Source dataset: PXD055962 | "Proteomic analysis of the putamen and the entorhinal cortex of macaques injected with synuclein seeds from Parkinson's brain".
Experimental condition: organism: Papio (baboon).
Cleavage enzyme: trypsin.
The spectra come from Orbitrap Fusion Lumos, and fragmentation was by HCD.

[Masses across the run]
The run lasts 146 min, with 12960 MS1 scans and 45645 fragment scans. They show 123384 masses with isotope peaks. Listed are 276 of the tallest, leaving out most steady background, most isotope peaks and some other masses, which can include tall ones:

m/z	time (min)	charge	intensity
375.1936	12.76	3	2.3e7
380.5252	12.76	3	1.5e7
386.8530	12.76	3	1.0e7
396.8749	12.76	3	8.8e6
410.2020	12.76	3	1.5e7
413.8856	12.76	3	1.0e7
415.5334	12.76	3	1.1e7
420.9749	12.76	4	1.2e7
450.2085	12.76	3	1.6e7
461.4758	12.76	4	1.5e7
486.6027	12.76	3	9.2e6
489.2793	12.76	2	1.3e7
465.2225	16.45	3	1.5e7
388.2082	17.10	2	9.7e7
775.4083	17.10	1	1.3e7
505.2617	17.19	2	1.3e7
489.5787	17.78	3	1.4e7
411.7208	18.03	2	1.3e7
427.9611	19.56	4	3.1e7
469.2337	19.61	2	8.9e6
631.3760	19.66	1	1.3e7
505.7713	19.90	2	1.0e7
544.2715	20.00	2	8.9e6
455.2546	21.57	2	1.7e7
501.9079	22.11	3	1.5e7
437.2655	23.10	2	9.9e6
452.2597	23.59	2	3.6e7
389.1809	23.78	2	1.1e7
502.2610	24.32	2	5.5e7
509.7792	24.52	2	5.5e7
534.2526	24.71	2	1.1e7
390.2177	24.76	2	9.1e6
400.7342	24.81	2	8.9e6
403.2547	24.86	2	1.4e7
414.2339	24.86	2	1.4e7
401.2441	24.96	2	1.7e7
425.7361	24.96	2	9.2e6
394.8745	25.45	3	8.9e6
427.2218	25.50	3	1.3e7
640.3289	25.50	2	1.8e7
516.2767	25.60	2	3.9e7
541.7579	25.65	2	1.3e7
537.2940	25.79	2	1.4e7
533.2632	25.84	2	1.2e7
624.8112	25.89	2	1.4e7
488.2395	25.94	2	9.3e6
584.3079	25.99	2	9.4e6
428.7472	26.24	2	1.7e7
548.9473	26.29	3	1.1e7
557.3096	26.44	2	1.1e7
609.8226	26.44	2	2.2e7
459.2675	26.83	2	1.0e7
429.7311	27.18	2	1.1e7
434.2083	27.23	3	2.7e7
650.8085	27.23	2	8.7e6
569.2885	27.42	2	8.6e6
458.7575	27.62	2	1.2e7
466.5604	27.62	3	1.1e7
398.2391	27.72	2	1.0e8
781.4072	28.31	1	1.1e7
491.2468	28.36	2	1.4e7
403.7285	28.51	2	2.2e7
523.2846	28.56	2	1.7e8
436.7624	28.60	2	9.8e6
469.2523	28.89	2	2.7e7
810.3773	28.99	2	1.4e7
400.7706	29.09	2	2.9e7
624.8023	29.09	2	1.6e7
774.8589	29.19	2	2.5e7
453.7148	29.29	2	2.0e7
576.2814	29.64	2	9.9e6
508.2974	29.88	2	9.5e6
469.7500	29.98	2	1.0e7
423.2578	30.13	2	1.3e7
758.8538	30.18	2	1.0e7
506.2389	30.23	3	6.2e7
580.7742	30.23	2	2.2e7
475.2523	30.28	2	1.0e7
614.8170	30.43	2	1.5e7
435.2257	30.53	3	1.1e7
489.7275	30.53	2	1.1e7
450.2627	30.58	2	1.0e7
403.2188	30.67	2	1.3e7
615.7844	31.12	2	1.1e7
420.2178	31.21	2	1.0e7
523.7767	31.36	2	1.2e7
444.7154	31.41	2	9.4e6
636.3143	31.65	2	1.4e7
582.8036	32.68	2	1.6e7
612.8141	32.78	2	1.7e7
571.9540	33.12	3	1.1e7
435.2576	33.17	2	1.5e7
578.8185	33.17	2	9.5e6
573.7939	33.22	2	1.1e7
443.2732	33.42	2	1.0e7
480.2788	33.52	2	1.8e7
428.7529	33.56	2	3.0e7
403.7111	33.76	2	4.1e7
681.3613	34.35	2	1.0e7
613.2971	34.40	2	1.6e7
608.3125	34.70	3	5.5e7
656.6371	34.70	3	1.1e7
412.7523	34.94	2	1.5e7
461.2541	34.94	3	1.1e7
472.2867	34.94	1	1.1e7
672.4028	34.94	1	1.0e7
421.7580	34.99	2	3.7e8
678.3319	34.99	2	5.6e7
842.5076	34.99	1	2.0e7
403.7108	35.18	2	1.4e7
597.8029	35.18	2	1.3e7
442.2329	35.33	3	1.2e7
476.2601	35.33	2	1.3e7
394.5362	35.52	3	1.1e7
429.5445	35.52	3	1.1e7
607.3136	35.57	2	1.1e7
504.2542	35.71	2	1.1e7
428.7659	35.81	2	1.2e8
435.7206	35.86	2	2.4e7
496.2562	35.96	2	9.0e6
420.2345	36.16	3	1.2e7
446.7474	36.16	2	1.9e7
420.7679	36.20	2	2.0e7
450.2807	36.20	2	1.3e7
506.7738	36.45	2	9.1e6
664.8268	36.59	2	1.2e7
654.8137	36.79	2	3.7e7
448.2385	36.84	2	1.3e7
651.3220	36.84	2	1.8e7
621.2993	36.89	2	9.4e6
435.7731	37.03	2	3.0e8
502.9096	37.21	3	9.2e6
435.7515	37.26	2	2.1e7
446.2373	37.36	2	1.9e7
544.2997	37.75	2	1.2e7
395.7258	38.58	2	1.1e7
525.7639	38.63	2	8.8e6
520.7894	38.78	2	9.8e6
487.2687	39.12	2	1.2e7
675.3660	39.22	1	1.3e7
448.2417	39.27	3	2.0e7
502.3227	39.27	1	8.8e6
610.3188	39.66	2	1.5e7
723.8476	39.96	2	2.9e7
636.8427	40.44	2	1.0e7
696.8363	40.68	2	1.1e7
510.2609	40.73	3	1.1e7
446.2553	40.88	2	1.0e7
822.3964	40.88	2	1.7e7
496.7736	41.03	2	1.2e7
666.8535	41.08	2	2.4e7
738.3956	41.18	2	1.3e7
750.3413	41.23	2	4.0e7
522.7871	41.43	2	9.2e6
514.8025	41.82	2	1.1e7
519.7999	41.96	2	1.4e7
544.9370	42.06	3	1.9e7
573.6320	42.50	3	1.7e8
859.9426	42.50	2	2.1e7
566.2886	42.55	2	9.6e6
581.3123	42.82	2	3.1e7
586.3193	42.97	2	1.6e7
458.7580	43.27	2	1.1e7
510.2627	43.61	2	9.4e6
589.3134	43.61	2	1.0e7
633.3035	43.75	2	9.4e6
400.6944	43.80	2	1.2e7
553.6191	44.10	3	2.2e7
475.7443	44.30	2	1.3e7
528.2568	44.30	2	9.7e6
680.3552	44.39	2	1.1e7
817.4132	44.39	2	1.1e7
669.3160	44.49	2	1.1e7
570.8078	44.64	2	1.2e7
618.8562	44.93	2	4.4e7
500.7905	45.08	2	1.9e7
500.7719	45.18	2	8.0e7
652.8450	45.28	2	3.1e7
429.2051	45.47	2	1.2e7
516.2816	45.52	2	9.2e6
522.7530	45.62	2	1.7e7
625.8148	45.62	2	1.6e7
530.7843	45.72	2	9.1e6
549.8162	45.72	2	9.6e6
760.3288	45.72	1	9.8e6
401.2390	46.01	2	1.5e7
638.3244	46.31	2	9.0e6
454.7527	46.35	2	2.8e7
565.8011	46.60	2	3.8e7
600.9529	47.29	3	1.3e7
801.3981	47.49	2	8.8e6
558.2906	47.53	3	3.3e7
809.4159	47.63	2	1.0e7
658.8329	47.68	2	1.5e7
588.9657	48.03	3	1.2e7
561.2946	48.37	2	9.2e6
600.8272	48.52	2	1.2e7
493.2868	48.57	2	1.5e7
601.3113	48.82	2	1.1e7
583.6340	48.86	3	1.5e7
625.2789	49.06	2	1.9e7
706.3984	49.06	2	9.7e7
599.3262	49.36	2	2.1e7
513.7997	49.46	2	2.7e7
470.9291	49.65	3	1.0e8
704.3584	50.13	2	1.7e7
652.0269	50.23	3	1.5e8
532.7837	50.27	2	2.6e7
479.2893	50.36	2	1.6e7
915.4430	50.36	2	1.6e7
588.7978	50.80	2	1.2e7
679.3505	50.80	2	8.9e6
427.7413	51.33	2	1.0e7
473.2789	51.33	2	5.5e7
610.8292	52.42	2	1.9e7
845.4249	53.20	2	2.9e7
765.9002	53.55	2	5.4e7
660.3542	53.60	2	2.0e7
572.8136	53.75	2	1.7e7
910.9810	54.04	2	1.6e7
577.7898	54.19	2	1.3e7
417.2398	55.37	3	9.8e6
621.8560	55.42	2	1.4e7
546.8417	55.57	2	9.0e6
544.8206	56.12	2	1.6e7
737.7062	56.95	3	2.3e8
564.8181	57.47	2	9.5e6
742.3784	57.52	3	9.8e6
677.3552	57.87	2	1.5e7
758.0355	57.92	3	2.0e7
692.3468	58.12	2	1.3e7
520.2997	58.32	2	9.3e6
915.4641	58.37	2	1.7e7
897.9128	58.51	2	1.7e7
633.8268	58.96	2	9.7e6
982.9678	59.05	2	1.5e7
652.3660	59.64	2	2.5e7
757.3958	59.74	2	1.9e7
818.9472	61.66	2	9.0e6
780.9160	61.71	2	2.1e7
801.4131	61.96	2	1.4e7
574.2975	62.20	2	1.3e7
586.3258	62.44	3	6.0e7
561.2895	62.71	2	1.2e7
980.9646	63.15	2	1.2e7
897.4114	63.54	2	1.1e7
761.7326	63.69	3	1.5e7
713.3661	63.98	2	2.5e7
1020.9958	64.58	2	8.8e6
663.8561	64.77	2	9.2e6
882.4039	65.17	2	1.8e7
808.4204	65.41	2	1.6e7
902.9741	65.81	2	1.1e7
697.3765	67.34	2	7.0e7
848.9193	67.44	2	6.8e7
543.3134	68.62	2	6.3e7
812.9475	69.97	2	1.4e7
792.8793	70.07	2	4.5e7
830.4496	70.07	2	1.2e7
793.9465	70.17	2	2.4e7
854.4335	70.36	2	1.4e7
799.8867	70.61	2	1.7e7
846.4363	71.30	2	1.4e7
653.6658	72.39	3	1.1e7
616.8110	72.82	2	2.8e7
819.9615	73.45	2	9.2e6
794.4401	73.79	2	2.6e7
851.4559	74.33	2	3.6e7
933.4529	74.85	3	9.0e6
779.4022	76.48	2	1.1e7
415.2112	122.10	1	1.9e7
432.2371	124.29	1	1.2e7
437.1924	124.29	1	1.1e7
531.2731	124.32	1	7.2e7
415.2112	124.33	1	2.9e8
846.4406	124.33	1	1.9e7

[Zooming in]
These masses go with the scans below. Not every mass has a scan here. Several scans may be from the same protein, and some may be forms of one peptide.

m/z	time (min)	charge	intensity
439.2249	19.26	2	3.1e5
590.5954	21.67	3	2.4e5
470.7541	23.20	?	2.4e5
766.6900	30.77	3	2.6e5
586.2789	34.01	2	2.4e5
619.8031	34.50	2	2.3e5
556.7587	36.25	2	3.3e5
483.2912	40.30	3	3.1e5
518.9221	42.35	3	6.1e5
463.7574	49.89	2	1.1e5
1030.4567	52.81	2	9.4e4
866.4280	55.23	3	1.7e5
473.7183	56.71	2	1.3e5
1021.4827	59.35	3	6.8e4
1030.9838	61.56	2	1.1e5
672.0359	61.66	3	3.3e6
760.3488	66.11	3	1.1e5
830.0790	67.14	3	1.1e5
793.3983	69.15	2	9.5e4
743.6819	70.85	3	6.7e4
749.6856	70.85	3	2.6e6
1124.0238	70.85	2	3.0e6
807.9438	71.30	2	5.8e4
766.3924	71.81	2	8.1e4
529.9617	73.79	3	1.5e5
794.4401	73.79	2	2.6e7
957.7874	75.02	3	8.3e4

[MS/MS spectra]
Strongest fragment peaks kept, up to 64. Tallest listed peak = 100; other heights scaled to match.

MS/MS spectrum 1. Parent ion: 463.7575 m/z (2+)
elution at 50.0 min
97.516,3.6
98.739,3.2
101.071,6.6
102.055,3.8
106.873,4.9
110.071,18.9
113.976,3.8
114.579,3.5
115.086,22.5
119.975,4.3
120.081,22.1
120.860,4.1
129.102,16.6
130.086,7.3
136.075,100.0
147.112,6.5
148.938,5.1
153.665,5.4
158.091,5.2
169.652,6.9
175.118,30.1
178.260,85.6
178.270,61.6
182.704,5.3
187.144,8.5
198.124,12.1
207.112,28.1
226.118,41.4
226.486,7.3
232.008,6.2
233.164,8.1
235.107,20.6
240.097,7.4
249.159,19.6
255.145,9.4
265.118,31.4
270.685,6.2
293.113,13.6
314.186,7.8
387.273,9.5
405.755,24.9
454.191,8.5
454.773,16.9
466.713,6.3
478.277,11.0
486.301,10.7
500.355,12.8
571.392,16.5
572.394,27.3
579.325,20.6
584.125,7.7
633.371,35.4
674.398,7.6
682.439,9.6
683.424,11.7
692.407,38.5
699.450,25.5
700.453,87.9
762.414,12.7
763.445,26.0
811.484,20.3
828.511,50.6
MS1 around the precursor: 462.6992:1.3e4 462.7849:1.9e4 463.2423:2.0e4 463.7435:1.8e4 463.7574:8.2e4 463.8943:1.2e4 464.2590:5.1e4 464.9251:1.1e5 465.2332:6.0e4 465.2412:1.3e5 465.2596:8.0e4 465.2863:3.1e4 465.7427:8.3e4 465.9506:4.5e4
Annotation:
| m/z | ion |
|---|---|
| 175.118 | y1 |
| 478.277 | y4 |
| 579.325 | y5 |
| 692.407 | y6 |
| 763.445 | y7 |
| 235.107 | b2 |
| 158.091 | y1-NH3 |
| 674.398 | y6-H2O |
| 207.112 | a2 |
| 120.081 | immonium F |
| 136.075 | immonium Y |
What it could be:
  YALTFGVR (firm)
Source protein: Phospholipid-transporting ATPase (ATP8A1, A0A2I3LYV0, Papio anubis)

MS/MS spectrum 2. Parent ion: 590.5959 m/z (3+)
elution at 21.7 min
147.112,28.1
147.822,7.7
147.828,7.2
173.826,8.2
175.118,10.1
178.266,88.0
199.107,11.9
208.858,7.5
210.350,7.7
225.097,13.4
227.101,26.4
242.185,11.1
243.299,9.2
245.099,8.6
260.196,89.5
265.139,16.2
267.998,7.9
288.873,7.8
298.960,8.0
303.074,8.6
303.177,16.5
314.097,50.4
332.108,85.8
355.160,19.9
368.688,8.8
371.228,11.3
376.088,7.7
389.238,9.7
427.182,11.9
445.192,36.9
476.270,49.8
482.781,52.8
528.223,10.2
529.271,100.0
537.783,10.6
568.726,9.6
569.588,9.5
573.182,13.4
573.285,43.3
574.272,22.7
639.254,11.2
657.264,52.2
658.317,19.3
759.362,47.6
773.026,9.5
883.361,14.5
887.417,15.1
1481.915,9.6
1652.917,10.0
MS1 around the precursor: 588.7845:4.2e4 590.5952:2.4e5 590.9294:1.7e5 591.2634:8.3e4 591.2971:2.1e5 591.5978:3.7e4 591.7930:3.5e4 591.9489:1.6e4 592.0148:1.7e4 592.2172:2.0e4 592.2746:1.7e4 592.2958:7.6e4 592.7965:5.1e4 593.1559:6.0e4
Annotation:
| m/z | ion |
|---|---|
| 175.118 | y1 |
| 303.177 | y2 |
| 529.271 | y4 |
| 265.139 | y4++ |
| 658.317 | y5 |
| 759.362 | y6 |
| 887.417 | y7 |
| 225.097 | b2 |
| 528.223 | b5 |
| 657.264 | b6 |
| 883.361 | b8 |
| 639.254 | b6-H2O |
| 355.160 | int PEQ |
What it could be:
  SHATMEPEQTEPEQR (firm)
Source protein: Microtubule associated protein 1A (MAP1A, A0A096NSP2, Papio anubis)

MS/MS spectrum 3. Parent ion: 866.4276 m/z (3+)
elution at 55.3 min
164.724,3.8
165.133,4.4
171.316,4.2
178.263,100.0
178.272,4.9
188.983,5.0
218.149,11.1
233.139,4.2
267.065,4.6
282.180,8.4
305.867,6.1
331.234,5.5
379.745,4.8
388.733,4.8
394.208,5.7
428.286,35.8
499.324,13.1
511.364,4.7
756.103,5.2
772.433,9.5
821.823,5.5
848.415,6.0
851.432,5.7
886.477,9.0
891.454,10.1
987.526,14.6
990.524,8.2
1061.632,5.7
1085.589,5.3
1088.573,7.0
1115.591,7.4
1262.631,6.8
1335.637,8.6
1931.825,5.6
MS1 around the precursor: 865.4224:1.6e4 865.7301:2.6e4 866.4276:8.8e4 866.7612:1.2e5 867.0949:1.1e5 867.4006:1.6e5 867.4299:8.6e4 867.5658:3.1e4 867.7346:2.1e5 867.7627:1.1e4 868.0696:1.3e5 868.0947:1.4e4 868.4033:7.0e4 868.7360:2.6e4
Annotation:
| m/z | ion |
|---|---|
| 218.149 | y2 |
| 331.234 | y3 |
| 428.286 | y4 |
| 499.324 | y5 |
| 772.433 | y7 |
| 886.477 | y8 |
| 987.526 | y9 |
| 1088.573 | y10 |
| 1335.637 | y12 |
| 891.454 | b7 |
| 990.524 | b8 |
| 1262.631 | b11 |
| 282.180 | int LAP |
What it could be:
  [+57.0215]-YDNSLKIVSNASC[+57.0215]TTNC[+57.0215]LAPLAK (tentative)
  YDNSLK[+57.0215]IVSNASC[+57.0215]TTNC[+57.0215]LAPLAK (speculative)
  YD[+57.0215]NSLKIVSNASC[+57.0215]TTNC[+57.0215]LAPLAK (speculative)
Source protein: Glyceraldehyde-3-phosphate dehydrogenase (A0A096NGN6, Papio anubis), if the peptide is right

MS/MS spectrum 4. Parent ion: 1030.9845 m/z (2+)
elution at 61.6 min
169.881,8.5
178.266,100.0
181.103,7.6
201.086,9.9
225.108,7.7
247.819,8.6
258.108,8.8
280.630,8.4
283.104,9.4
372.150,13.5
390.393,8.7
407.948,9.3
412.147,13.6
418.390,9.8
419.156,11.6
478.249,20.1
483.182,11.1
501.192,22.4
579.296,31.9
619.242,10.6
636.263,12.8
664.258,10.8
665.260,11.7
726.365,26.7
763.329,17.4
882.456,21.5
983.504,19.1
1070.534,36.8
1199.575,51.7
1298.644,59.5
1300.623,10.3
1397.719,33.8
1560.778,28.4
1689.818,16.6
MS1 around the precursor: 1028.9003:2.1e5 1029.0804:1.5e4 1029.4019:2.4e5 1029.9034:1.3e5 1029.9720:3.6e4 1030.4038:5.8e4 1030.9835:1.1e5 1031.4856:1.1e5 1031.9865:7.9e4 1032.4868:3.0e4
Annotation:
| m/z | ion |
|---|---|
| 478.249 | y4 |
| 579.296 | y5 |
| 726.365 | y6 |
| 882.456 | y8 |
| 983.504 | y9 |
| 1070.534 | y10 |
| 1199.575 | y11 |
| 1298.644 | y12 |
| 1397.719 | y13 |
| 1560.778 | y14 |
| 1689.818 | y15 |
| 372.150 | b5 |
| 501.192 | b6 |
| 664.258 | b7 |
| 763.329 | b8 |
| 283.104 | b4-H2O |
| 483.182 | b6-H2O |
| 636.263 | a7 |
| 201.086 | int AE |
| 258.108 | int GAE |
What it could be:
  GDAGAEYVVESTGVFTTTEK (firm)
Source protein: Glyceraldehyde-3-phosphate dehydrogenase (A0A096NGN6, Papio anubis)

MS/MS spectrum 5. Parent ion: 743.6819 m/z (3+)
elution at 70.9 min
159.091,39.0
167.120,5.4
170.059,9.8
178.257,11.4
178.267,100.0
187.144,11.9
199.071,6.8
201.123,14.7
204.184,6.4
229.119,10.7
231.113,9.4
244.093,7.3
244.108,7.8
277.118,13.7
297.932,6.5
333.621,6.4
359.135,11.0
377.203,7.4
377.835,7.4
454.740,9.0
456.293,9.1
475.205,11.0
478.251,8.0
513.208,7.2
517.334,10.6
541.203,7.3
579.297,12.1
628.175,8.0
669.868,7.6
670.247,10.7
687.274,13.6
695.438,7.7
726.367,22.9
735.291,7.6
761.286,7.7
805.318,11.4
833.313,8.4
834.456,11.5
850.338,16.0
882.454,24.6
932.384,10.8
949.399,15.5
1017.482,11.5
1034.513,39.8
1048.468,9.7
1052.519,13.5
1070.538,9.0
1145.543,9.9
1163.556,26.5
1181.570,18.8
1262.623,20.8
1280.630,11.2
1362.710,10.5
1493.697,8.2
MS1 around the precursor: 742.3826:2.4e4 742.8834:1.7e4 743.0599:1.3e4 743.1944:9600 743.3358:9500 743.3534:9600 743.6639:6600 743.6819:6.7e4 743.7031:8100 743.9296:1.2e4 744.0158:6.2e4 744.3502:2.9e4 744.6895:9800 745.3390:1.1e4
Annotation:
| m/z | ion |
|---|---|
| 377.203 | y3 |
| 478.251 | y4 |
| 579.297 | y5 |
| 726.367 | y6 |
| 882.454 | y8 |
| 1052.519 | y10 |
| 1181.570 | y11 |
| 1280.630 | y12 |
| 244.108 | b2 |
| 359.135 | b3 |
| 687.274 | b7 |
| 850.338 | b8 |
| 949.399 | b9 |
| 1048.468 | b10 |
| 231.113 | y4-NH3++ |
| 1034.513 | y10-H2O |
| 1163.556 | y11-H2O |
| 1262.623 | y12-H2O |
| 199.071 | int ES[-18.0106] |
| 201.123 | int VE-CO |
| 229.119 | int VE |
| 244.093 | int GDA |
| 159.091 | immonium W |
What it could be:
  WGDAGAEYVVES[-18.0106]TGVFTTTEK (tentative)
  WGDAGAEYVVEST[-18.0106]GVFTTTEK (speculative)
  WGDAGAEYVVE[-18.0106]STGVFTTTEK (speculative)
Source protein: Glyceraldehyde-3-phosphate dehydrogenase (A0A096NGN6, Papio anubis)

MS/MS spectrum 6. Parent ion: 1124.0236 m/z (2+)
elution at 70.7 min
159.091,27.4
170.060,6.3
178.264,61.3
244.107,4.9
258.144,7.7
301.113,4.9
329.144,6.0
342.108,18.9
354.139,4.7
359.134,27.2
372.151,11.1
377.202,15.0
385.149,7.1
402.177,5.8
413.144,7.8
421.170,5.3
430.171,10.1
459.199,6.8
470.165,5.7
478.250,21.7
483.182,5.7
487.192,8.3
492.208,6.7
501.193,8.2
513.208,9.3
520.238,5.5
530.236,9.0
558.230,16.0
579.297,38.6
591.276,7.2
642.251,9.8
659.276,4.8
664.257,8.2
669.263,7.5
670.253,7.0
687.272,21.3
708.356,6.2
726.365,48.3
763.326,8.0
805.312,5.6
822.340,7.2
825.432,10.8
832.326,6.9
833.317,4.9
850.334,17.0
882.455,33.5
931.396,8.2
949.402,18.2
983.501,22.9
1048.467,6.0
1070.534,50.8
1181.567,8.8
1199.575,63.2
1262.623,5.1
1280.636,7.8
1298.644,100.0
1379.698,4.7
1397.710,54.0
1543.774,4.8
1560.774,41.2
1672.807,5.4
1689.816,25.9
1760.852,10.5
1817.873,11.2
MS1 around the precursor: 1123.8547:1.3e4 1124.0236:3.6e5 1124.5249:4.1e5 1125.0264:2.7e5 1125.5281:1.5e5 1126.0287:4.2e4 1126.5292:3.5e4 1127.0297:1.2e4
Relative to scan 4, the neutral mass is about 186.08 Da heavier. The peaks in common include that scan's y8, y9, y10, y11, y12, y13, y14 and y15. Shifted by that mass: scan 4's b5 to 558.230 (b6 here), b6 to 687.272 (b7 here), b7 to 850.334 (b8 here), b8 to 949.402 (b9 here).
Annotation:
| m/z | ion |
|---|---|
| 377.202 | y3 |
| 478.250 | y4 |
| 579.297 | y5 |
| 726.365 | y6 |
| 825.432 | y7 |
| 882.455 | y8 |
| 983.501 | y9 |
| 1070.534 | y10 |
| 1199.575 | y11 |
| 1298.644 | y12 |
| 1397.710 | y13 |
| 1560.774 | y14 |
| 1689.816 | y15 |
| 1760.852 | y16 |
| 1817.873 | y17 |
| 244.107 | b2 |
| 359.134 | b3 |
| 430.171 | b4 |
| 487.192 | b5 |
| 558.230 | b6 |
| 687.272 | b7 |
| 850.334 | b8 |
| 949.402 | b9 |
| 1048.467 | b10 |
| 258.144 | y2-H2O |
| 708.356 | y6-H2O |
| 1181.567 | y11-H2O |
| 1280.636 | y12-H2O |
| 1379.698 | y13-H2O |
| 669.263 | b7-H2O |
| 832.326 | b8-H2O |
| 931.396 | b9-H2O |
| 402.177 | a4 |
| 459.199 | a5 |
| 530.236 | a6 |
| 659.276 | a7 |
| 822.340 | a8 |
| 301.113 | int GDAG |
| 329.144 | int AGAE |
| 421.170 | int GAEY |
| 159.091 | immonium W |
What it could be:
  WGDAGAEYVVESTGVFTTTEK (firm)
Source protein: Glyceraldehyde-3-phosphate dehydrogenase (A0A096NGN6, Papio anubis)

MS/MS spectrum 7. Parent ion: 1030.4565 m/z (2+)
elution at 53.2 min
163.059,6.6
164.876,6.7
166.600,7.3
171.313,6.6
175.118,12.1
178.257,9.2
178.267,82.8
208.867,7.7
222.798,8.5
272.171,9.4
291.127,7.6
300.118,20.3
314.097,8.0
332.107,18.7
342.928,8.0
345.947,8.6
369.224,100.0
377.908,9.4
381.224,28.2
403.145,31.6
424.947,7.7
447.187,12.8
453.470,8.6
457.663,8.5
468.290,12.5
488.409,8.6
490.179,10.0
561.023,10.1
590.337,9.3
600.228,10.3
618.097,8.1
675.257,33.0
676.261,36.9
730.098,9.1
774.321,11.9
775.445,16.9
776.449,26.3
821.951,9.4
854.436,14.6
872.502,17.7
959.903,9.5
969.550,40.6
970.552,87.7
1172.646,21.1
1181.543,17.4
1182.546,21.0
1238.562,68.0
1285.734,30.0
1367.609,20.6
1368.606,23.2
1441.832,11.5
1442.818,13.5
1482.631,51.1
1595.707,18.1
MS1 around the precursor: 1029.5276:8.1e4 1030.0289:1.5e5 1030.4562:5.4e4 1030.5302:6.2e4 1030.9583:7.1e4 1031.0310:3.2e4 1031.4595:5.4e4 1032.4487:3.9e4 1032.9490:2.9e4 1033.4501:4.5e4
Annotation:
| m/z | ion |
|---|---|
| 175.118 | y1 |
| 272.171 | y2 |
| 369.224 | y3 |
| 468.290 | y4 |
| 854.436 | y7 |
| 1181.543 | y10 |
| 1238.562 | y11 |
| 1367.609 | y12 |
| 1482.631 | y13 |
| 1595.707 | y14 |
| 300.118 | b3-H2O |
| 447.187 | b4-H2O |
| 1182.546 | y10 13C |
| 1368.606 | y12 13C |
What it could be:
  ESTFLDEGPDDEQEVPPR (firm)
Source protein: Microtubule associated protein 1A (MAP1A, A0A096NSP2, Papio anubis)

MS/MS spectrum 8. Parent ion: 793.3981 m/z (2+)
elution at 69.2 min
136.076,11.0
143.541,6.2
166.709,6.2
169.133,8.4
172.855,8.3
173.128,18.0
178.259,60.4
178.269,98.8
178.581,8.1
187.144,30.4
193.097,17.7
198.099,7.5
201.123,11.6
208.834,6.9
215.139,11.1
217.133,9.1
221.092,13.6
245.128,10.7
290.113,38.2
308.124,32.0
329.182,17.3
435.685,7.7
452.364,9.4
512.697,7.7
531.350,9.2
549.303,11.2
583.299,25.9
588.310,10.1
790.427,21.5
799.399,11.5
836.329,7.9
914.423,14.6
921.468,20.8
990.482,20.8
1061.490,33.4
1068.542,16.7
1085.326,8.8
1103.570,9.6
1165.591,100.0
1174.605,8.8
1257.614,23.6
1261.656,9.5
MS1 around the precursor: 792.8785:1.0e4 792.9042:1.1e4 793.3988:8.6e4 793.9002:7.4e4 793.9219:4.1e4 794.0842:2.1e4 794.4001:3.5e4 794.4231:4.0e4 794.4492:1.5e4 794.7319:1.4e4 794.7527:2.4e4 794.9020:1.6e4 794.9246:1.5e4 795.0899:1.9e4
Annotation:
| m/z | ion |
|---|---|
| 531.350 | y5 |
| 790.427 | y8 |
| 921.468 | y9 |
| 1068.542 | y10 |
| 1165.591 | y11 |
| 583.299 | y11++ |
| 221.092 | b2 |
| 308.124 | b3 |
| 1261.656 | y12-NH3 |
| 290.113 | b3-H2O |
| 193.097 | a2 |
| 136.076 | immonium Y |
What it could be:
  GYSIPFMGSDVSVVK (firm)
Source protein: Saccharopine dehydrogenase-like oxidoreductase (SCCPDH, A0A096MZJ9, Papio anubis)
Looks chimeric with: LAVEALSSLDGDLAGR, charge 2, m/z 793.92; its peaks: y6 588.310, y10 990.482, y11 1103.570, y12 1174.605

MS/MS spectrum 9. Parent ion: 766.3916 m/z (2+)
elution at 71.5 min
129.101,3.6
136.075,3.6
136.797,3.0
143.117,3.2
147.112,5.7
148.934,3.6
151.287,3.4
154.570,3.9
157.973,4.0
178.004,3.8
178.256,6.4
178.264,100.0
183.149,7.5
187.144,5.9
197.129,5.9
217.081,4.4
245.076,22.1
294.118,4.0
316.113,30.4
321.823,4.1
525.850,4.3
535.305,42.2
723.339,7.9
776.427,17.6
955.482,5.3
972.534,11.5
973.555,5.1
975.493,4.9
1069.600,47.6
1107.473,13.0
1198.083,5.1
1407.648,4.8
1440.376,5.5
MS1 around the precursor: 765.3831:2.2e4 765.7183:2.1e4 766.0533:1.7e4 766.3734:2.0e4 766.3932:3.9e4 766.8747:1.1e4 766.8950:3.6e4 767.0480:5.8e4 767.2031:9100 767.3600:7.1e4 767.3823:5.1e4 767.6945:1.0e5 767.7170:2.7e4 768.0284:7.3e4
Annotation:
| m/z | ion |
|---|---|
| 147.112 | y1 |
| 776.427 | y7 |
| 1069.600 | y10 |
| 535.305 | y10++ |
| 245.076 | b2 |
| 316.113 | b3 |
| 129.101 | y1-H2O |
| 217.081 | a2 |
| 197.129 | int PV |
What it could be:
  DEAFPPVPQSLGFK (good)
Source protein: Calpain-1 catalytic subunit (CAPN1, A0A096NCM9, Papio anubis)

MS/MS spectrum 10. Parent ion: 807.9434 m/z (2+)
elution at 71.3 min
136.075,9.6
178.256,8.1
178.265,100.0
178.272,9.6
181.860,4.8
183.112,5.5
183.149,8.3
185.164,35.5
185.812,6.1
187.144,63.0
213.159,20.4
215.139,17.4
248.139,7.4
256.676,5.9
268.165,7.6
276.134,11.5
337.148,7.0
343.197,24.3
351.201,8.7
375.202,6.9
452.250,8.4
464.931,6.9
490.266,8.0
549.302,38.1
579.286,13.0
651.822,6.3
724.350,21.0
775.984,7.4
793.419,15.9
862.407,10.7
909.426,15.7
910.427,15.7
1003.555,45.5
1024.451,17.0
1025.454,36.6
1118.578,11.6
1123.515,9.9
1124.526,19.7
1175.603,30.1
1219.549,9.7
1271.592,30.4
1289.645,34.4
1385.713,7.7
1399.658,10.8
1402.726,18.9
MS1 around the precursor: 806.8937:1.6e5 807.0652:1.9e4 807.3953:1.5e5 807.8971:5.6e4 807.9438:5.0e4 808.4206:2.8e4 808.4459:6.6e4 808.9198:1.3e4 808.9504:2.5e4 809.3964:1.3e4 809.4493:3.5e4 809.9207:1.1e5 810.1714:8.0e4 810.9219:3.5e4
Annotation:
| m/z | ion |
|---|---|
| 579.286 | y4 |
| 793.419 | y6 |
| 1003.555 | y8 |
| 1118.578 | y9 |
| 1175.603 | y10 |
| 1289.645 | y11 |
| 1402.726 | y12 |
| 213.159 | b2 |
| 1385.713 | y12-NH3 |
| 185.164 | a2 |
| 490.266 | int TIFQ |
What it could be:
  LVINGS[+27.9949]PITIFQER (good)
Source protein: Glyceraldehyde-3-phosphate dehydrogenase (A0A096NGN6, Papio anubis)

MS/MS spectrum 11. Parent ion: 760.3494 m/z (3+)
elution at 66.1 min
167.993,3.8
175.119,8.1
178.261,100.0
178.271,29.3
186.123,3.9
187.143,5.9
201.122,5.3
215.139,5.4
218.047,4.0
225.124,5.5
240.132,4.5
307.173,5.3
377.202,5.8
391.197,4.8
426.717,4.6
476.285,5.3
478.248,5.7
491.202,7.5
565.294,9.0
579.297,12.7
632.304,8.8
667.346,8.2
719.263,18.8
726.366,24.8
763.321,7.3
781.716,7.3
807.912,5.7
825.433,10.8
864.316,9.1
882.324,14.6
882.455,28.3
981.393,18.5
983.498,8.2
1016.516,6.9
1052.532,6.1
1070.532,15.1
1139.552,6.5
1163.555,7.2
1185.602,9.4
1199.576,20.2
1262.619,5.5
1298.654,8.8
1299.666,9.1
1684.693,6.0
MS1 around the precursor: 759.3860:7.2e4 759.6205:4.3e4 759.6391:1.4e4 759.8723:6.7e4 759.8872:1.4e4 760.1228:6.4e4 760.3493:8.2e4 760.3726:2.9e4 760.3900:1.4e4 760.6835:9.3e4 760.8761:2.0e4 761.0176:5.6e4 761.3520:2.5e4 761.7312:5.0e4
Against scan 6, the neutral mass is about 31.99 Da heavier. Recurring here: that scan's y5, y6, y7, y8, y9, y10, y11 and y12. Moved by the same mass: scan 6's b7 to 719.263, b8 to 882.324, b9 to 981.393.
Annotation:
| m/z | ion |
|---|---|
| 377.202 | y3 |
| 478.248 | y4 |
| 579.297 | y5 |
| 726.366 | y6 |
| 825.433 | y7 |
| 882.455 | y8 |
| 983.498 | y9 |
| 1070.532 | y10 |
| 1199.576 | y11 |
| 1298.654 | y12 |
| 719.263 | b7 |
| 882.324 | b8 |
| 981.393 | b9 |
| 1052.532 | y10-H2O |
| 864.316 | b8-H2O |
| 1299.666 | y12 13C |
What it could be:
  W[+31.9898]GDAGAEYVVESTGVFTTTEK (fair)
Source protein: Glyceraldehyde-3-phosphate dehydrogenase (A0A096NGN6, Papio anubis), if the peptide is right

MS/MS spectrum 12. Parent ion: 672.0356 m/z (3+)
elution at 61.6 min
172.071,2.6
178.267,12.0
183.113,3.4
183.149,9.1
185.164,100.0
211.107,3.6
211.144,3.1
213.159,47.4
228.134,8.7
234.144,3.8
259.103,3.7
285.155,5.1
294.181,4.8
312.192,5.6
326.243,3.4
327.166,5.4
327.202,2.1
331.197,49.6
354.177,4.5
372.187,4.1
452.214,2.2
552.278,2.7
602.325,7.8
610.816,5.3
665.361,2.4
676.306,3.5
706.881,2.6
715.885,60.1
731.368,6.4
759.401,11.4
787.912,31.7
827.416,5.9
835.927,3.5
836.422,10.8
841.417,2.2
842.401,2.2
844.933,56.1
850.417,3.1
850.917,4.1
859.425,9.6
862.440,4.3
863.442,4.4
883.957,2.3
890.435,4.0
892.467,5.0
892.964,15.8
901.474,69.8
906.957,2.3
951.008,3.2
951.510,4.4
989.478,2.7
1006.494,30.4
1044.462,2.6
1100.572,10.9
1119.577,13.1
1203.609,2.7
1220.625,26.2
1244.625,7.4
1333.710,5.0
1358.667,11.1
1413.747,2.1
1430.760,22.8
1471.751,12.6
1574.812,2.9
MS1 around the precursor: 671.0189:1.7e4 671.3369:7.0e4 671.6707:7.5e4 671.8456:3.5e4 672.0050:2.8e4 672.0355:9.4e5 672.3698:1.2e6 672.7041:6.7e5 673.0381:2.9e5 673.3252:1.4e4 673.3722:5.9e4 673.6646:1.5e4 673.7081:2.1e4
Annotation:
| m/z | ion |
|---|---|
| 234.144 | y2 |
| 331.197 | y3 |
| 602.325 | y5 |
| 731.368 | y6 |
| 859.425 | y7 |
| 1006.494 | y8 |
| 1119.577 | y9 |
| 1220.625 | y10 |
| 610.816 | y10++ |
| 1333.710 | y11 |
| 1430.760 | y12 |
| 715.885 | y12++ |
| 759.401 | y13++ |
| 1574.812 | y14 |
| 787.912 | y14++ |
| 844.933 | y15++ |
| 901.474 | y16++ |
| 951.008 | y17++ |
| 213.159 | b2 |
| 326.243 | b3 |
| 841.417 | y7-H2O |
| 842.401 | y7-NH3 |
| 1203.609 | y10-NH3 |
| 1413.747 | y12-NH3 |
| 706.881 | y12-H2O++ |
| 835.927 | y15-H2O++ |
| 836.422 | y15-NH3++ |
| 892.467 | y16-H2O++ |
| 892.964 | y16-NH3++ |
| 185.164 | a2 |
| 172.071 | int NG |
| 183.149 | int PI-CO |
| 211.144 | int PI |
| 228.134 | int IN |
| 259.103 | int NGS |
| 285.155 | int ING |
| 294.181 | int PIT-H2O |
| 312.192 | int PIT |
| 327.202 | int VIN |
| 372.187 | int INGS |
| 951.510 | y17++ 13C |
What it could be:
  LVINGSPITIFQERDPSK (firm)
Source protein: Glyceraldehyde-3-phosphate dehydrogenase (A0A096NGN6, Papio anubis)

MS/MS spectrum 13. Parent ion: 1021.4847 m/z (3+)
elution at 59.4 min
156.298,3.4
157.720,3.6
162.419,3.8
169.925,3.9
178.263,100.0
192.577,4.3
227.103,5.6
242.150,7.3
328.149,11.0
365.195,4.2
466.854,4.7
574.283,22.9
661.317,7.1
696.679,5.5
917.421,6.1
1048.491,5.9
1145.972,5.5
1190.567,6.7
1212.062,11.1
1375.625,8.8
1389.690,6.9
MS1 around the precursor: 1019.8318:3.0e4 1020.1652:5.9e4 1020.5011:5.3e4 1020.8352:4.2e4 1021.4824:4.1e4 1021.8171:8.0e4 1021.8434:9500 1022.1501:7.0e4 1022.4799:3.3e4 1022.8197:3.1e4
Annotation:
| m/z | ion |
|---|---|
| 574.283 | y6 |
| 661.317 | y7 |
| 1389.690 | y14 |
| 1048.491 | y22++ |
| 1212.062 | y25++ |
| 1375.625 | y28++ |
| 242.150 | b3 |
| 328.149 | int PET |
What it could be:
  AGLAPETPETPAGASETAQATDLSLSPGGESK + a sodium ion in place of a proton (+21.982 Da) (site open) (tentative)
Source protein: Proline rich transmembrane protein 2 (PRRT2, A0A096NMJ3, Papio anubis), if the peptide is right

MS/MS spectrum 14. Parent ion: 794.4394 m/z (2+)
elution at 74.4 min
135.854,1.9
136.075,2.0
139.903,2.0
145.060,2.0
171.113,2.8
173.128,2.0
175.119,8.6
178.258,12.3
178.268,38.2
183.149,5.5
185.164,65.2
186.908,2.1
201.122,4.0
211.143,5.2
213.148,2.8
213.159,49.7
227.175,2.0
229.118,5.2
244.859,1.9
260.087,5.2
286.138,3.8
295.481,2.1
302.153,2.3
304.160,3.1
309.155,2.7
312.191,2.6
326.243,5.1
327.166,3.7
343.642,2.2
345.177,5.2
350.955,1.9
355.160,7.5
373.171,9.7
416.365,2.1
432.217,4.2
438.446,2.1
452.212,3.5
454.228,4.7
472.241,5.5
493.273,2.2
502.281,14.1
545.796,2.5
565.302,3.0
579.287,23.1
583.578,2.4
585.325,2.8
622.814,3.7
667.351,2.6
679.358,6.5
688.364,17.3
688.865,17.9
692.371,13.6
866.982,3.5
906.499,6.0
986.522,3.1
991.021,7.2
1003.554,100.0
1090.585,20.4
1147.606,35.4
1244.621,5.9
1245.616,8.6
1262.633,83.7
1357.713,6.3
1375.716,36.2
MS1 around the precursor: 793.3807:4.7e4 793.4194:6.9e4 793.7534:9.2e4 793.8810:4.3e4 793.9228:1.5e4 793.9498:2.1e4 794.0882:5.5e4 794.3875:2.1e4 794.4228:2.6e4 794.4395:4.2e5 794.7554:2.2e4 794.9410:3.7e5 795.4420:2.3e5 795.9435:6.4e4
Relative to scan 10, the neutral mass is about 27.01 Da lighter. Recurring here: scan 10's b2, y4 and y8. Moved by the same mass: that scan's y11 to 1262.633, y12 to 1375.716.
Annotation:
| m/z | ion |
|---|---|
| 175.119 | y1 |
| 304.160 | y2 |
| 432.217 | y3 |
| 579.287 | y4 |
| 692.371 | y5 |
| 906.499 | y7 |
| 1003.554 | y8 |
| 502.281 | y8++ |
| 1090.585 | y9 |
| 545.796 | y9++ |
| 1147.606 | y10 |
| 1262.633 | y11 |
| 1375.716 | y12 |
| 688.364 | y12++ |
| 213.159 | b2 |
| 326.243 | b3 |
| 585.325 | b6 |
| 986.522 | y8-NH3 |
| 493.273 | y8-H2O++ |
| 565.302 | y10-H2O++ |
| 1244.621 | y11-H2O |
| 1245.616 | y11-NH3 |
| 622.814 | y11-H2O++ |
| 1357.713 | y12-H2O |
| 679.358 | y12-H2O++ |
| 185.164 | a2 |
| 145.060 | int GS |
| 183.149 | int PI-CO |
| 201.122 | int IN[+0.9840]-CO |
| 211.143 | int PI |
| 229.118 | int IN[+0.9840] |
| 260.087 | int N[+0.9840]GS |
| 286.138 | int IN[+0.9840]G |
| 312.191 | int PIT |
| 373.171 | int IN[+0.9840]GS |
| 688.865 | y12++ 13C |
What it could be:
  LVIN[+0.9840]GSPITIFQER (firm)
Source protein: Glyceraldehyde-3-phosphate dehydrogenase (A0A096NGN6, Papio anubis)

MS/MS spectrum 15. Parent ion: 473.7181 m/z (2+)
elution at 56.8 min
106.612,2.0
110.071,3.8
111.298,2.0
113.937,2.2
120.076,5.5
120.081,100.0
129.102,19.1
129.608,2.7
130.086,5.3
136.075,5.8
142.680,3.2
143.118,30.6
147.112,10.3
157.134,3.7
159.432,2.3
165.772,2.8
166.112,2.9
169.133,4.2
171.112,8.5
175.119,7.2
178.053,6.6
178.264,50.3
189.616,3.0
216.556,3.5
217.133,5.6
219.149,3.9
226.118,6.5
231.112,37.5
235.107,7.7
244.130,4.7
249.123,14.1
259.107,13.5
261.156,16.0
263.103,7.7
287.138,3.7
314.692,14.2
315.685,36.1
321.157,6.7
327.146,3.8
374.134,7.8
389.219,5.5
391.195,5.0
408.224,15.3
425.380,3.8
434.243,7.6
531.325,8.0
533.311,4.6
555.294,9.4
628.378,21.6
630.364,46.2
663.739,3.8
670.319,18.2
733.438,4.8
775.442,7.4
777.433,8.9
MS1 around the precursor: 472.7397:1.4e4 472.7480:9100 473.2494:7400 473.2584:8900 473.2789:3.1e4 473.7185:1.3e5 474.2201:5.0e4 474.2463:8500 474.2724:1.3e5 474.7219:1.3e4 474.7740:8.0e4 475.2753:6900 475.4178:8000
Annotation:
| m/z | ion |
|---|---|
| 147.112 | y1 |
| 261.156 | y2 |
| 408.224 | y3 |
| 555.294 | y4 |
| 670.319 | y5 |
| 129.102 | y1-H2O |
| 130.086 | y1-NH3 |
| 244.130 | y2-NH3 |
| 391.195 | y3-NH3 |
| 327.146 | y5-NH3++ |
| 259.107 | b2-H2O |
| 374.134 | b3-H2O |
| 249.123 | a2 |
| 120.081 | immonium F |
What it could be:
  EFDFFNK (firm)
Source protein: Phosphatidylinositol 4-kinase alpha (PI4KA, A0A096NS81, Papio anubis)

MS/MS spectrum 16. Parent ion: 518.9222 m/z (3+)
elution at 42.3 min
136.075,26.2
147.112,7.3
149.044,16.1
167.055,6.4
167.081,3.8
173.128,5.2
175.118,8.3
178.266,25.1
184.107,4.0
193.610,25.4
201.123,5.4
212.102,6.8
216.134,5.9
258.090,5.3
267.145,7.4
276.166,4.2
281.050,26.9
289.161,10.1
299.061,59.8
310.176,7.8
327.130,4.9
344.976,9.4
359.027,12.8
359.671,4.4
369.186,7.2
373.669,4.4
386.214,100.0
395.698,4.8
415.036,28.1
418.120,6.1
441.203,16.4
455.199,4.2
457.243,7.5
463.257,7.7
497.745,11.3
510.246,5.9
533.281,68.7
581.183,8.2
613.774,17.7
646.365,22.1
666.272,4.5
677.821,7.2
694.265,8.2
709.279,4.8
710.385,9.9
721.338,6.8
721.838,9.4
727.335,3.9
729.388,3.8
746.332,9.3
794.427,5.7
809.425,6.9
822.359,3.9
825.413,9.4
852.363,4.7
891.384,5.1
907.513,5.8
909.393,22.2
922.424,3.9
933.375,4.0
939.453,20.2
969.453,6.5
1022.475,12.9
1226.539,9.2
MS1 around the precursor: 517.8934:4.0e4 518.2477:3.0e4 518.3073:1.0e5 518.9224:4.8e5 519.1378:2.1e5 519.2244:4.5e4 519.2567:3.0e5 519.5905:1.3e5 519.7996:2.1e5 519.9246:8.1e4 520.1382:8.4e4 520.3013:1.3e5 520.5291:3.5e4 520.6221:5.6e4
Annotation:
| m/z | ion |
|---|---|
| 175.118 | y1 |
| 289.161 | y3 |
| 386.214 | y4 |
| 193.610 | y4++ |
| 533.281 | y5 |
| 267.145 | y5++ |
| 646.365 | y6 |
| 809.425 | y7 |
| 969.453 | y8 |
| 1226.539 | y10 |
| 613.774 | y10++ |
| 677.821 | y11++ |
| 721.338 | y12++ |
| 201.123 | b2 |
| 746.332 | b6 |
| 373.669 | b6++ |
| 909.393 | b7 |
| 455.199 | b7++ |
| 1022.475 | b8 |
| 369.186 | y4-NH3 |
| 891.384 | b7-H2O |
| 173.128 | a2 |
| 212.102 | int PGG |
| 216.134 | int SK |
| 258.090 | int PC[+57.0215] |
| 418.120 | int PC[+57.0215]C[+57.0215] |
| 581.183 | int PC[+57.0215]C[+57.0215]Y |
| 694.265 | int PC[+57.0215]C[+57.0215]YI |
| 136.075 | immonium Y |
| 721.838 | y12++ 13C |
What it could be:
  LSKPC[+57.0215]C[+57.0215]YIFPGGR (firm)
Source protein: Microtubule associated protein 1A (MAP1A, A0A096NSP2, Papio anubis)

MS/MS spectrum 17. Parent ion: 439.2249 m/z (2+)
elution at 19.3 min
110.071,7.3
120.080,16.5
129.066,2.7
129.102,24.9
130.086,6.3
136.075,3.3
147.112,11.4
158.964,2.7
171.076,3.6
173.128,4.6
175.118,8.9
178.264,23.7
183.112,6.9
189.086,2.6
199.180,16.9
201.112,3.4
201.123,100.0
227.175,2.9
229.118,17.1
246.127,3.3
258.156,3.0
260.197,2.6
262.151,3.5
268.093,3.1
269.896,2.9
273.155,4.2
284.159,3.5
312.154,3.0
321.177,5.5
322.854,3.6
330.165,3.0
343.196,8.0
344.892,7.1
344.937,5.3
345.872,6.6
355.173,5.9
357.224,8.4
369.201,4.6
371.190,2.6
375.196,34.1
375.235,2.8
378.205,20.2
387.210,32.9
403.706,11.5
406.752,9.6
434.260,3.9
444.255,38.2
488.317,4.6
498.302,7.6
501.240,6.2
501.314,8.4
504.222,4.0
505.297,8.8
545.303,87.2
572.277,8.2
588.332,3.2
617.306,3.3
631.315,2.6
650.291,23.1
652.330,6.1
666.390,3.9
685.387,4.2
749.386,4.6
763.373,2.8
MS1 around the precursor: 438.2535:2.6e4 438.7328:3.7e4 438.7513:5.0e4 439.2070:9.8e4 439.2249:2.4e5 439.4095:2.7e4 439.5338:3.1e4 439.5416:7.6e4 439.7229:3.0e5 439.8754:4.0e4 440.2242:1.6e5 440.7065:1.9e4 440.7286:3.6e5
Annotation:
| m/z | ion |
|---|---|
| 147.112 | y1 |
| 321.177 | y3 |
| 434.260 | y4 |
| 505.297 | y5 |
| 652.330 | y6 |
| 749.386 | y7 |
| 375.196 | y7++ |
| 403.706 | y8++ |
| 129.066 | b2 |
| 129.102 | y1-H2O |
| 130.086 | y1-NH3 |
| 588.332 | y6-CH4SO |
| 685.387 | y7-CH4SO |
| 343.196 | y7-CH4SO++ |
What it could be:
  AGPM[+15.9949]ALSSK (good)
Source protein: Microtubule associated protein 1A (MAP1A, A0A096NSP2, Papio anubis)

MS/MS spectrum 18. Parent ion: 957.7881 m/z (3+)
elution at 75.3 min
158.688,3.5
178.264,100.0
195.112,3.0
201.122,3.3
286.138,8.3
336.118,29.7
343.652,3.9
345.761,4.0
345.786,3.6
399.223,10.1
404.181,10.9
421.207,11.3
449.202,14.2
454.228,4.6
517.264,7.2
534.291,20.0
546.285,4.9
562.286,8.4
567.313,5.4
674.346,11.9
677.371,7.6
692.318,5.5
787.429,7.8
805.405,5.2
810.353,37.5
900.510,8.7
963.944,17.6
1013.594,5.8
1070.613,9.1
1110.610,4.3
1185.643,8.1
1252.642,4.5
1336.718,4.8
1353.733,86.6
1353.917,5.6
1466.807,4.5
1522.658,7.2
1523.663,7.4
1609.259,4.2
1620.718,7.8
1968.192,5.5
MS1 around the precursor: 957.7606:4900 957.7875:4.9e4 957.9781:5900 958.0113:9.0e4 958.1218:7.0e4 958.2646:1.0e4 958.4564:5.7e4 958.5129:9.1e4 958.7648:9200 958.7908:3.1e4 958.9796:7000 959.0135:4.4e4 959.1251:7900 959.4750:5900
Annotation:
| m/z | ion |
|---|---|
| 692.318 | y6 |
| 805.405 | y7 |
| 1522.658 | y14 |
| 810.353 | y15++ |
| 963.944 | y18++ |
| 1252.642 | b12 |
| 1523.663 | y14 13C |
What it could be:
  GELSPSFLNPPLPPSTDDSDLSTEEAR (tentative)
Source protein: Microtubule associated protein 1A (MAP1A, A0A096NSP2, Papio anubis), if the peptide is right

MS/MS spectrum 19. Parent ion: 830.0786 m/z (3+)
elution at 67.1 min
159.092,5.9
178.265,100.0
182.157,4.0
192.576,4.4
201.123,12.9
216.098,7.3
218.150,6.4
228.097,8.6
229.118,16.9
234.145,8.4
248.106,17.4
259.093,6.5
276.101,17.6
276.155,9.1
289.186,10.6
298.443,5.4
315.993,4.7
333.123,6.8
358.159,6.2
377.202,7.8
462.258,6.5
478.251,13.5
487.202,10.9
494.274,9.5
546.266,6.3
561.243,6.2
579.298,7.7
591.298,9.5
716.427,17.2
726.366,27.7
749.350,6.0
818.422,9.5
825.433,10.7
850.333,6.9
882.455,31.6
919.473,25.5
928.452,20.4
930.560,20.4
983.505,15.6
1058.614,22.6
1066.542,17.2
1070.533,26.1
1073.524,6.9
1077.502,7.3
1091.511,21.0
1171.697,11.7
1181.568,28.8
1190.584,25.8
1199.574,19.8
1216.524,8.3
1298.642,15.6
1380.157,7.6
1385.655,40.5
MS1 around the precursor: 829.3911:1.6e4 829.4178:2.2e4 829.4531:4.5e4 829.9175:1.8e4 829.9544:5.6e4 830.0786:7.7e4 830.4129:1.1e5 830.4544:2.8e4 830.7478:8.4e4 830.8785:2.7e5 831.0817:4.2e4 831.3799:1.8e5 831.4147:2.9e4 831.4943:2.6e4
Against scan 6, this peptide measures about 241.18 Da heavier. The peaks in common include that scan's y5, y6, y7, y8, y9, y10, y11 and y12. Shifted by that mass: scan 6's b7 to 928.452 (b9 here), b8 to 1091.511 (b10 here), b9 to 1190.584 (b11 here).
Annotation:
| m/z | ion |
|---|---|
| 276.155 | y2 |
| 377.202 | y3 |
| 478.251 | y4 |
| 579.298 | y5 |
| 726.366 | y6 |
| 825.433 | y7 |
| 882.455 | y8 |
| 983.505 | y9 |
| 1070.533 | y10 |
| 1199.574 | y11 |
| 1298.642 | y12 |
| 928.452 | b9 |
| 1091.511 | b10 |
| 546.266 | b10++ |
| 1190.584 | b11 |
| 1181.568 | y11-H2O |
| 234.145 | b4-H2O++ |
| 159.092 | immonium W |
What it could be:
  IKWGDAGAEYVVESTGVFTTTEK (firm)
Source protein: Glyceraldehyde-3-phosphate dehydrogenase (A0A096NGN6, Papio anubis)
Looks chimeric with: VEEEIQTLSQVLAAK, charge 2, m/z 829.45; its peaks: y2 218.150, b2 229.118, y3 289.186, b3 358.159, b4 487.202, y7 716.427, y9 930.560, y10 1058.614, y11 1171.697

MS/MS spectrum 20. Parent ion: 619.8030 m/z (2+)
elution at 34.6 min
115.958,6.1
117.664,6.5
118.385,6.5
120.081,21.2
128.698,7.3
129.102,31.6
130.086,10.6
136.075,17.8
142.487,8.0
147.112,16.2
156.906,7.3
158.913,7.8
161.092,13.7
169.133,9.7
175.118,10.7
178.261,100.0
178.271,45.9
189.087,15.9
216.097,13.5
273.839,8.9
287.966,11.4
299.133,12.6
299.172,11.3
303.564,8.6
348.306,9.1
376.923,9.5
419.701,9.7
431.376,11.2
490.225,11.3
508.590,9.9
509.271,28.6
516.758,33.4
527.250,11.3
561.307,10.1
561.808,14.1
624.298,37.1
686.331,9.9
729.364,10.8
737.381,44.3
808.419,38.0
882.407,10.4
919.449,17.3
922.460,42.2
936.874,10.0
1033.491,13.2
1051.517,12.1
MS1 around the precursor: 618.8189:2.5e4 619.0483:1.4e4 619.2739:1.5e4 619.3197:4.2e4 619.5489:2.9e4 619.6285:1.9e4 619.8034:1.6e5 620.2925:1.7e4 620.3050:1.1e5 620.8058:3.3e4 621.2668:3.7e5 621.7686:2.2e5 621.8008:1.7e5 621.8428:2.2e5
Annotation:
| m/z | ion |
|---|---|
| 147.112 | y1 |
| 509.271 | y4 |
| 624.298 | y5 |
| 737.381 | y6 |
| 808.419 | y7 |
| 922.460 | y8 |
| 189.087 | b2 |
| 129.102 | y1-H2O |
| 130.086 | y1-NH3 |
| 1033.491 | y9-NH3 |
| 516.758 | y9-H2O++ |
| 299.133 | b3-H2O |
| 161.092 | a2 |
| 216.097 | int SQ |
| 299.172 | int NAL |
| 120.081 | immonium F |
What it could be:
  TSQNALDFNTK (firm)
Source protein: Phospholipid-transporting ATPase (ATP8A1, A0A2I3LYV0, Papio anubis)

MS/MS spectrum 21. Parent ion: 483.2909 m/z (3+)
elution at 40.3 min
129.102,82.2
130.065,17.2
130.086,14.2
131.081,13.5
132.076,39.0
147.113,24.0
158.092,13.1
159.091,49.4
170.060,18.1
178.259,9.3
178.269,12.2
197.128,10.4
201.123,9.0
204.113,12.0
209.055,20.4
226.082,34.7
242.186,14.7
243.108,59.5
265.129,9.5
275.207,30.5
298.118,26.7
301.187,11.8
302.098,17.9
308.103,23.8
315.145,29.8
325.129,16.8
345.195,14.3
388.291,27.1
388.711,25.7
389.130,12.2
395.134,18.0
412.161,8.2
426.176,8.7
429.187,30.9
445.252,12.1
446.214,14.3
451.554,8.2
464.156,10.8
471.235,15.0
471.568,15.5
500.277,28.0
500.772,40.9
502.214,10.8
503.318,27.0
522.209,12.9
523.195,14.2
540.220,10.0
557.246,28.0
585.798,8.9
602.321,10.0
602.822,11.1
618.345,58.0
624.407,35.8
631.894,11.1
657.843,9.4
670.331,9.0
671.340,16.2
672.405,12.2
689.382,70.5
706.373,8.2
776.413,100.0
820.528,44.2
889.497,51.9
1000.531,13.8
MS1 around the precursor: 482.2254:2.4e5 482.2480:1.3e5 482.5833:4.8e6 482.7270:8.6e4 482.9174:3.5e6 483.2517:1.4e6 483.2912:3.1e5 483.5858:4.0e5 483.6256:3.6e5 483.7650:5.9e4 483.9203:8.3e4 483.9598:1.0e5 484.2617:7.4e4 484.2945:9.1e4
Annotation:
| m/z | ion |
|---|---|
| 147.113 | y1 |
| 301.187 | y3 |
| 624.407 | y6 |
| 820.528 | y8 |
| 631.894 | y12++ |
| 129.102 | y1-H2O |
| 130.086 | y1-NH3 |
| 158.092 | a2 |
What it could be:
  NASNLKPVPLIGPK (good)
Source protein: Saccharopine dehydrogenase-like oxidoreductase (SCCPDH, A0A096MZJ9, Papio anubis)
Looks chimeric with: NQWQLSADDLKK, charge 3, m/z 482.58; its peaks: b2 243.108, y2 275.207, y3 388.291, b3 429.187, y4 503.318, b4 557.246, y5 618.345, b5 670.331, y6 689.382, y7 776.413, y8 889.497

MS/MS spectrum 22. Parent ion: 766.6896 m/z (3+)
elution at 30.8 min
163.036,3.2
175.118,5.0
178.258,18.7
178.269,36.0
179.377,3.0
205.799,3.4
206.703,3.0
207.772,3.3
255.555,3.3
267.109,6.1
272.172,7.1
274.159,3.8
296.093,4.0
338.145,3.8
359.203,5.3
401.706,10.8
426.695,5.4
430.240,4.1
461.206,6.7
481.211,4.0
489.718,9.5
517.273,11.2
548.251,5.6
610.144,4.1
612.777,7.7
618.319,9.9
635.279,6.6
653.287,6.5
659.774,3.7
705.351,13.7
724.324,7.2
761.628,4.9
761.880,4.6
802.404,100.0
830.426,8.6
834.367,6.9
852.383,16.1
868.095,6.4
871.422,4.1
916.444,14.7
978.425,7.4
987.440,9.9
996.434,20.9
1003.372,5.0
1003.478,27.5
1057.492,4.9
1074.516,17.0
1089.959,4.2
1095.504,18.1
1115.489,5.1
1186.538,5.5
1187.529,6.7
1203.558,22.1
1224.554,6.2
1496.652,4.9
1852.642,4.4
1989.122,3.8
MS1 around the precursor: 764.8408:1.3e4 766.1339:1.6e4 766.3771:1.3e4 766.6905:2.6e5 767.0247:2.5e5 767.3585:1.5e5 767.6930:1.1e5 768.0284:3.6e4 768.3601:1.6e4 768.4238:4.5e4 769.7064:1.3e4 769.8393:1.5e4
Annotation:
| m/z | ion |
|---|---|
| 175.118 | y1 |
| 272.172 | y2 |
| 359.203 | y3 |
| 430.240 | y4 |
| 517.273 | y5 |
| 618.319 | y6 |
| 705.351 | y7 |
| 802.404 | y8 |
| 401.706 | y8++ |
| 916.444 | y9 |
| 1003.478 | y10 |
| 1074.516 | y11 |
| 1203.558 | y12 |
| 267.109 | b2 |
| 338.145 | b3 |
| 653.287 | b6 |
| 724.324 | b7 |
| 852.383 | b8 |
| 426.695 | b8++ |
| 996.434 | b10 |
| 1095.504 | b11 |
| 548.251 | b11++ |
| 1224.554 | b12 |
| 612.777 | b12++ |
| 1496.652 | b15 |
| 1057.492 | y11-NH3 |
| 1186.538 | y12-NH3 |
| 635.279 | b6-H2O |
| 834.367 | b8-H2O |
| 461.206 | b9-H2O++ |
| 978.425 | b10-H2O |
| 489.718 | b10-H2O++ |
What it could be:
  EHASIDAQSGVEASNPSTSASPR (fair)

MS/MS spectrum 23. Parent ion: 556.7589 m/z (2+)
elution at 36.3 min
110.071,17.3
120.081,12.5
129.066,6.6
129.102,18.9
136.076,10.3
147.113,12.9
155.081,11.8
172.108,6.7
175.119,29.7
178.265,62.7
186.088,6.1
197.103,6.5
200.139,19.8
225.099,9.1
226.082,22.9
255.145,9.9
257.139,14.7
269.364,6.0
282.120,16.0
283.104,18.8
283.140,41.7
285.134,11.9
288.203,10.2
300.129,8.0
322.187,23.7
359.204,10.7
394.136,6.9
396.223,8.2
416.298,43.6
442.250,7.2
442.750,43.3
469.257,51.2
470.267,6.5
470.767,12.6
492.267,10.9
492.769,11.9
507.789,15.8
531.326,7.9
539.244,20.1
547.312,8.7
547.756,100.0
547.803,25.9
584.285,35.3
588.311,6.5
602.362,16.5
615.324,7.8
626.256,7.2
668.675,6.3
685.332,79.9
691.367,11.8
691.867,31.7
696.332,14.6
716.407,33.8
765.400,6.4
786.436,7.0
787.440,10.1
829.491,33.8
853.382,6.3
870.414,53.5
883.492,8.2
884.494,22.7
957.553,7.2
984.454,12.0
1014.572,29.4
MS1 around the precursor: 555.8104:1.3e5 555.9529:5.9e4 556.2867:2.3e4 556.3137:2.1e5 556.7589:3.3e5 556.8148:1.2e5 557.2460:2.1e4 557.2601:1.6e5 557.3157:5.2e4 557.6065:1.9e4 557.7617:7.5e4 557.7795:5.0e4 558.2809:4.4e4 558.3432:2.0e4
Annotation:
| m/z | ion |
|---|---|
| 175.119 | y1 |
| 322.187 | y2 |
| 469.257 | y3 |
| 584.285 | y4 |
| 685.332 | y5 |
| 870.414 | y7 |
| 984.454 | y8 |
| 300.129 | b3 |
| 853.382 | y7-NH3 |
| 225.099 | b2-H2O |
| 226.082 | b2-NH3 |
| 282.120 | b3-H2O |
| 283.104 | b3-NH3 |
| 626.256 | b6-H2O |
| 547.756 | p-H2O++ |
| 120.081 | immonium F |
What it could be:
  QNGQTDFFR (firm)
Source protein: Tenascin-R (TNR, A0A096NDK5, Papio anubis)

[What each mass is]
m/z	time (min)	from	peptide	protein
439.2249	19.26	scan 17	AGPM[+15.9949]ALSSK	MAP1A
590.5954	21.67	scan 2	SHATMEPEQTEPEQR	MAP1A
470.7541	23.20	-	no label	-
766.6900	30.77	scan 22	EHASIDAQSGVEASNPSTSASPR (uncertain)	-
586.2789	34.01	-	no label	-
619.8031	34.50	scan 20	TSQNALDFNTK	ATP8A1
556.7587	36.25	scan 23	QNGQTDFFR	TNR
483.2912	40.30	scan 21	NASNLKPVPLIGPK	SCCPDH
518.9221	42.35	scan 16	LSKPC[+57.0215]C[+57.0215]YIFPGGR	MAP1A
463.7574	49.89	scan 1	YALTFGVR	ATP8A1
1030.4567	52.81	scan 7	ESTFLDEGPDDEQEVPPR	MAP1A
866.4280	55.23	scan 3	[+57.0215]-YDNSLKIVSNASC[+57.0215]TTNC[+57.0215]LAPLAK (only a guess)	Glyceraldehyde-3-phosphate dehydrogenase (A0A096NGN6), if the peptide is right
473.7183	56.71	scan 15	EFDFFNK	PI4KA
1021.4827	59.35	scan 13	AGLAPETPETPAGASETAQATDLSLSPGGESK with a sodium ion in place of a proton (+21.982 Da) (unlocalised) (only a guess)	PRRT2, if the peptide is right
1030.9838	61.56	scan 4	GDAGAEYVVESTGVFTTTEK	Glyceraldehyde-3-phosphate dehydrogenase (A0A096NGN6)
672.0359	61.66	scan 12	LVINGSPITIFQERDPSK	Glyceraldehyde-3-phosphate dehydrogenase (A0A096NGN6)
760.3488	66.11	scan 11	W[+31.9898]GDAGAEYVVESTGVFTTTEK (uncertain)	Glyceraldehyde-3-phosphate dehydrogenase (A0A096NGN6), if the peptide is right
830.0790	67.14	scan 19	IKWGDAGAEYVVESTGVFTTTEK	Glyceraldehyde-3-phosphate dehydrogenase (A0A096NGN6)
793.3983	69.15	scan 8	GYSIPFMGSDVSVVK	SCCPDH
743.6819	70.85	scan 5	WGDAGAEYVVES[-18.0106]TGVFTTTEK (site uncertain)	Glyceraldehyde-3-phosphate dehydrogenase (A0A096NGN6)
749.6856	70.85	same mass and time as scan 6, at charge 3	WGDAGAEYVVESTGVFTTTEK	Glyceraldehyde-3-phosphate dehydrogenase (A0A096NGN6)
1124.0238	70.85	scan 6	WGDAGAEYVVESTGVFTTTEK	Glyceraldehyde-3-phosphate dehydrogenase (A0A096NGN6)
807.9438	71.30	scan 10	LVINGS[+27.9949]PITIFQER	Glyceraldehyde-3-phosphate dehydrogenase (A0A096NGN6)
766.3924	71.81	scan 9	DEAFPPVPQSLGFK	CAPN1
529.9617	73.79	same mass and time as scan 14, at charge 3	LVIN[+0.9840]GSPITIFQER	Glyceraldehyde-3-phosphate dehydrogenase (A0A096NGN6)
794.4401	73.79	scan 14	LVIN[+0.9840]GSPITIFQER	Glyceraldehyde-3-phosphate dehydrogenase (A0A096NGN6)
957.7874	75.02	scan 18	GELSPSFLNPPLPPSTDDSDLSTEEAR (uncertain)	MAP1A, if the peptide is right

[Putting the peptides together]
- Scans 1 and 20: 2 peptides of Phospholipid-transporting ATPase (ATP8A1, A0A2I3LYV0, Papio anubis). These scans cover residues 826-833 and 1004-1014 of its 1239 residues.
- Scans 2, 7, 16 and 17: 4 peptides of Microtubule associated protein 1A (MAP1A, A0A096NSP2, Papio anubis). These scans cover residues 35-47, 1741-1758, 1955-1969 and 2691-2699 of its 2818 residues. Scan 18 may belong here too.
- Scans 4, 5, 6, 10, 12, 14 and 19: 5 peptides of Glyceraldehyde-3-phosphate dehydrogenase (A0A096NGN6, Papio anubis). These scans cover residues 67-107 of its 335 residues. Scans 3 and 11 may belong here too.
- Scans 8 and 21: 2 peptides of Saccharopine dehydrogenase-like oxidoreductase (SCCPDH, A0A096MZJ9, Papio anubis). These scans cover residues 215-228 and 243-257 of its 429 residues.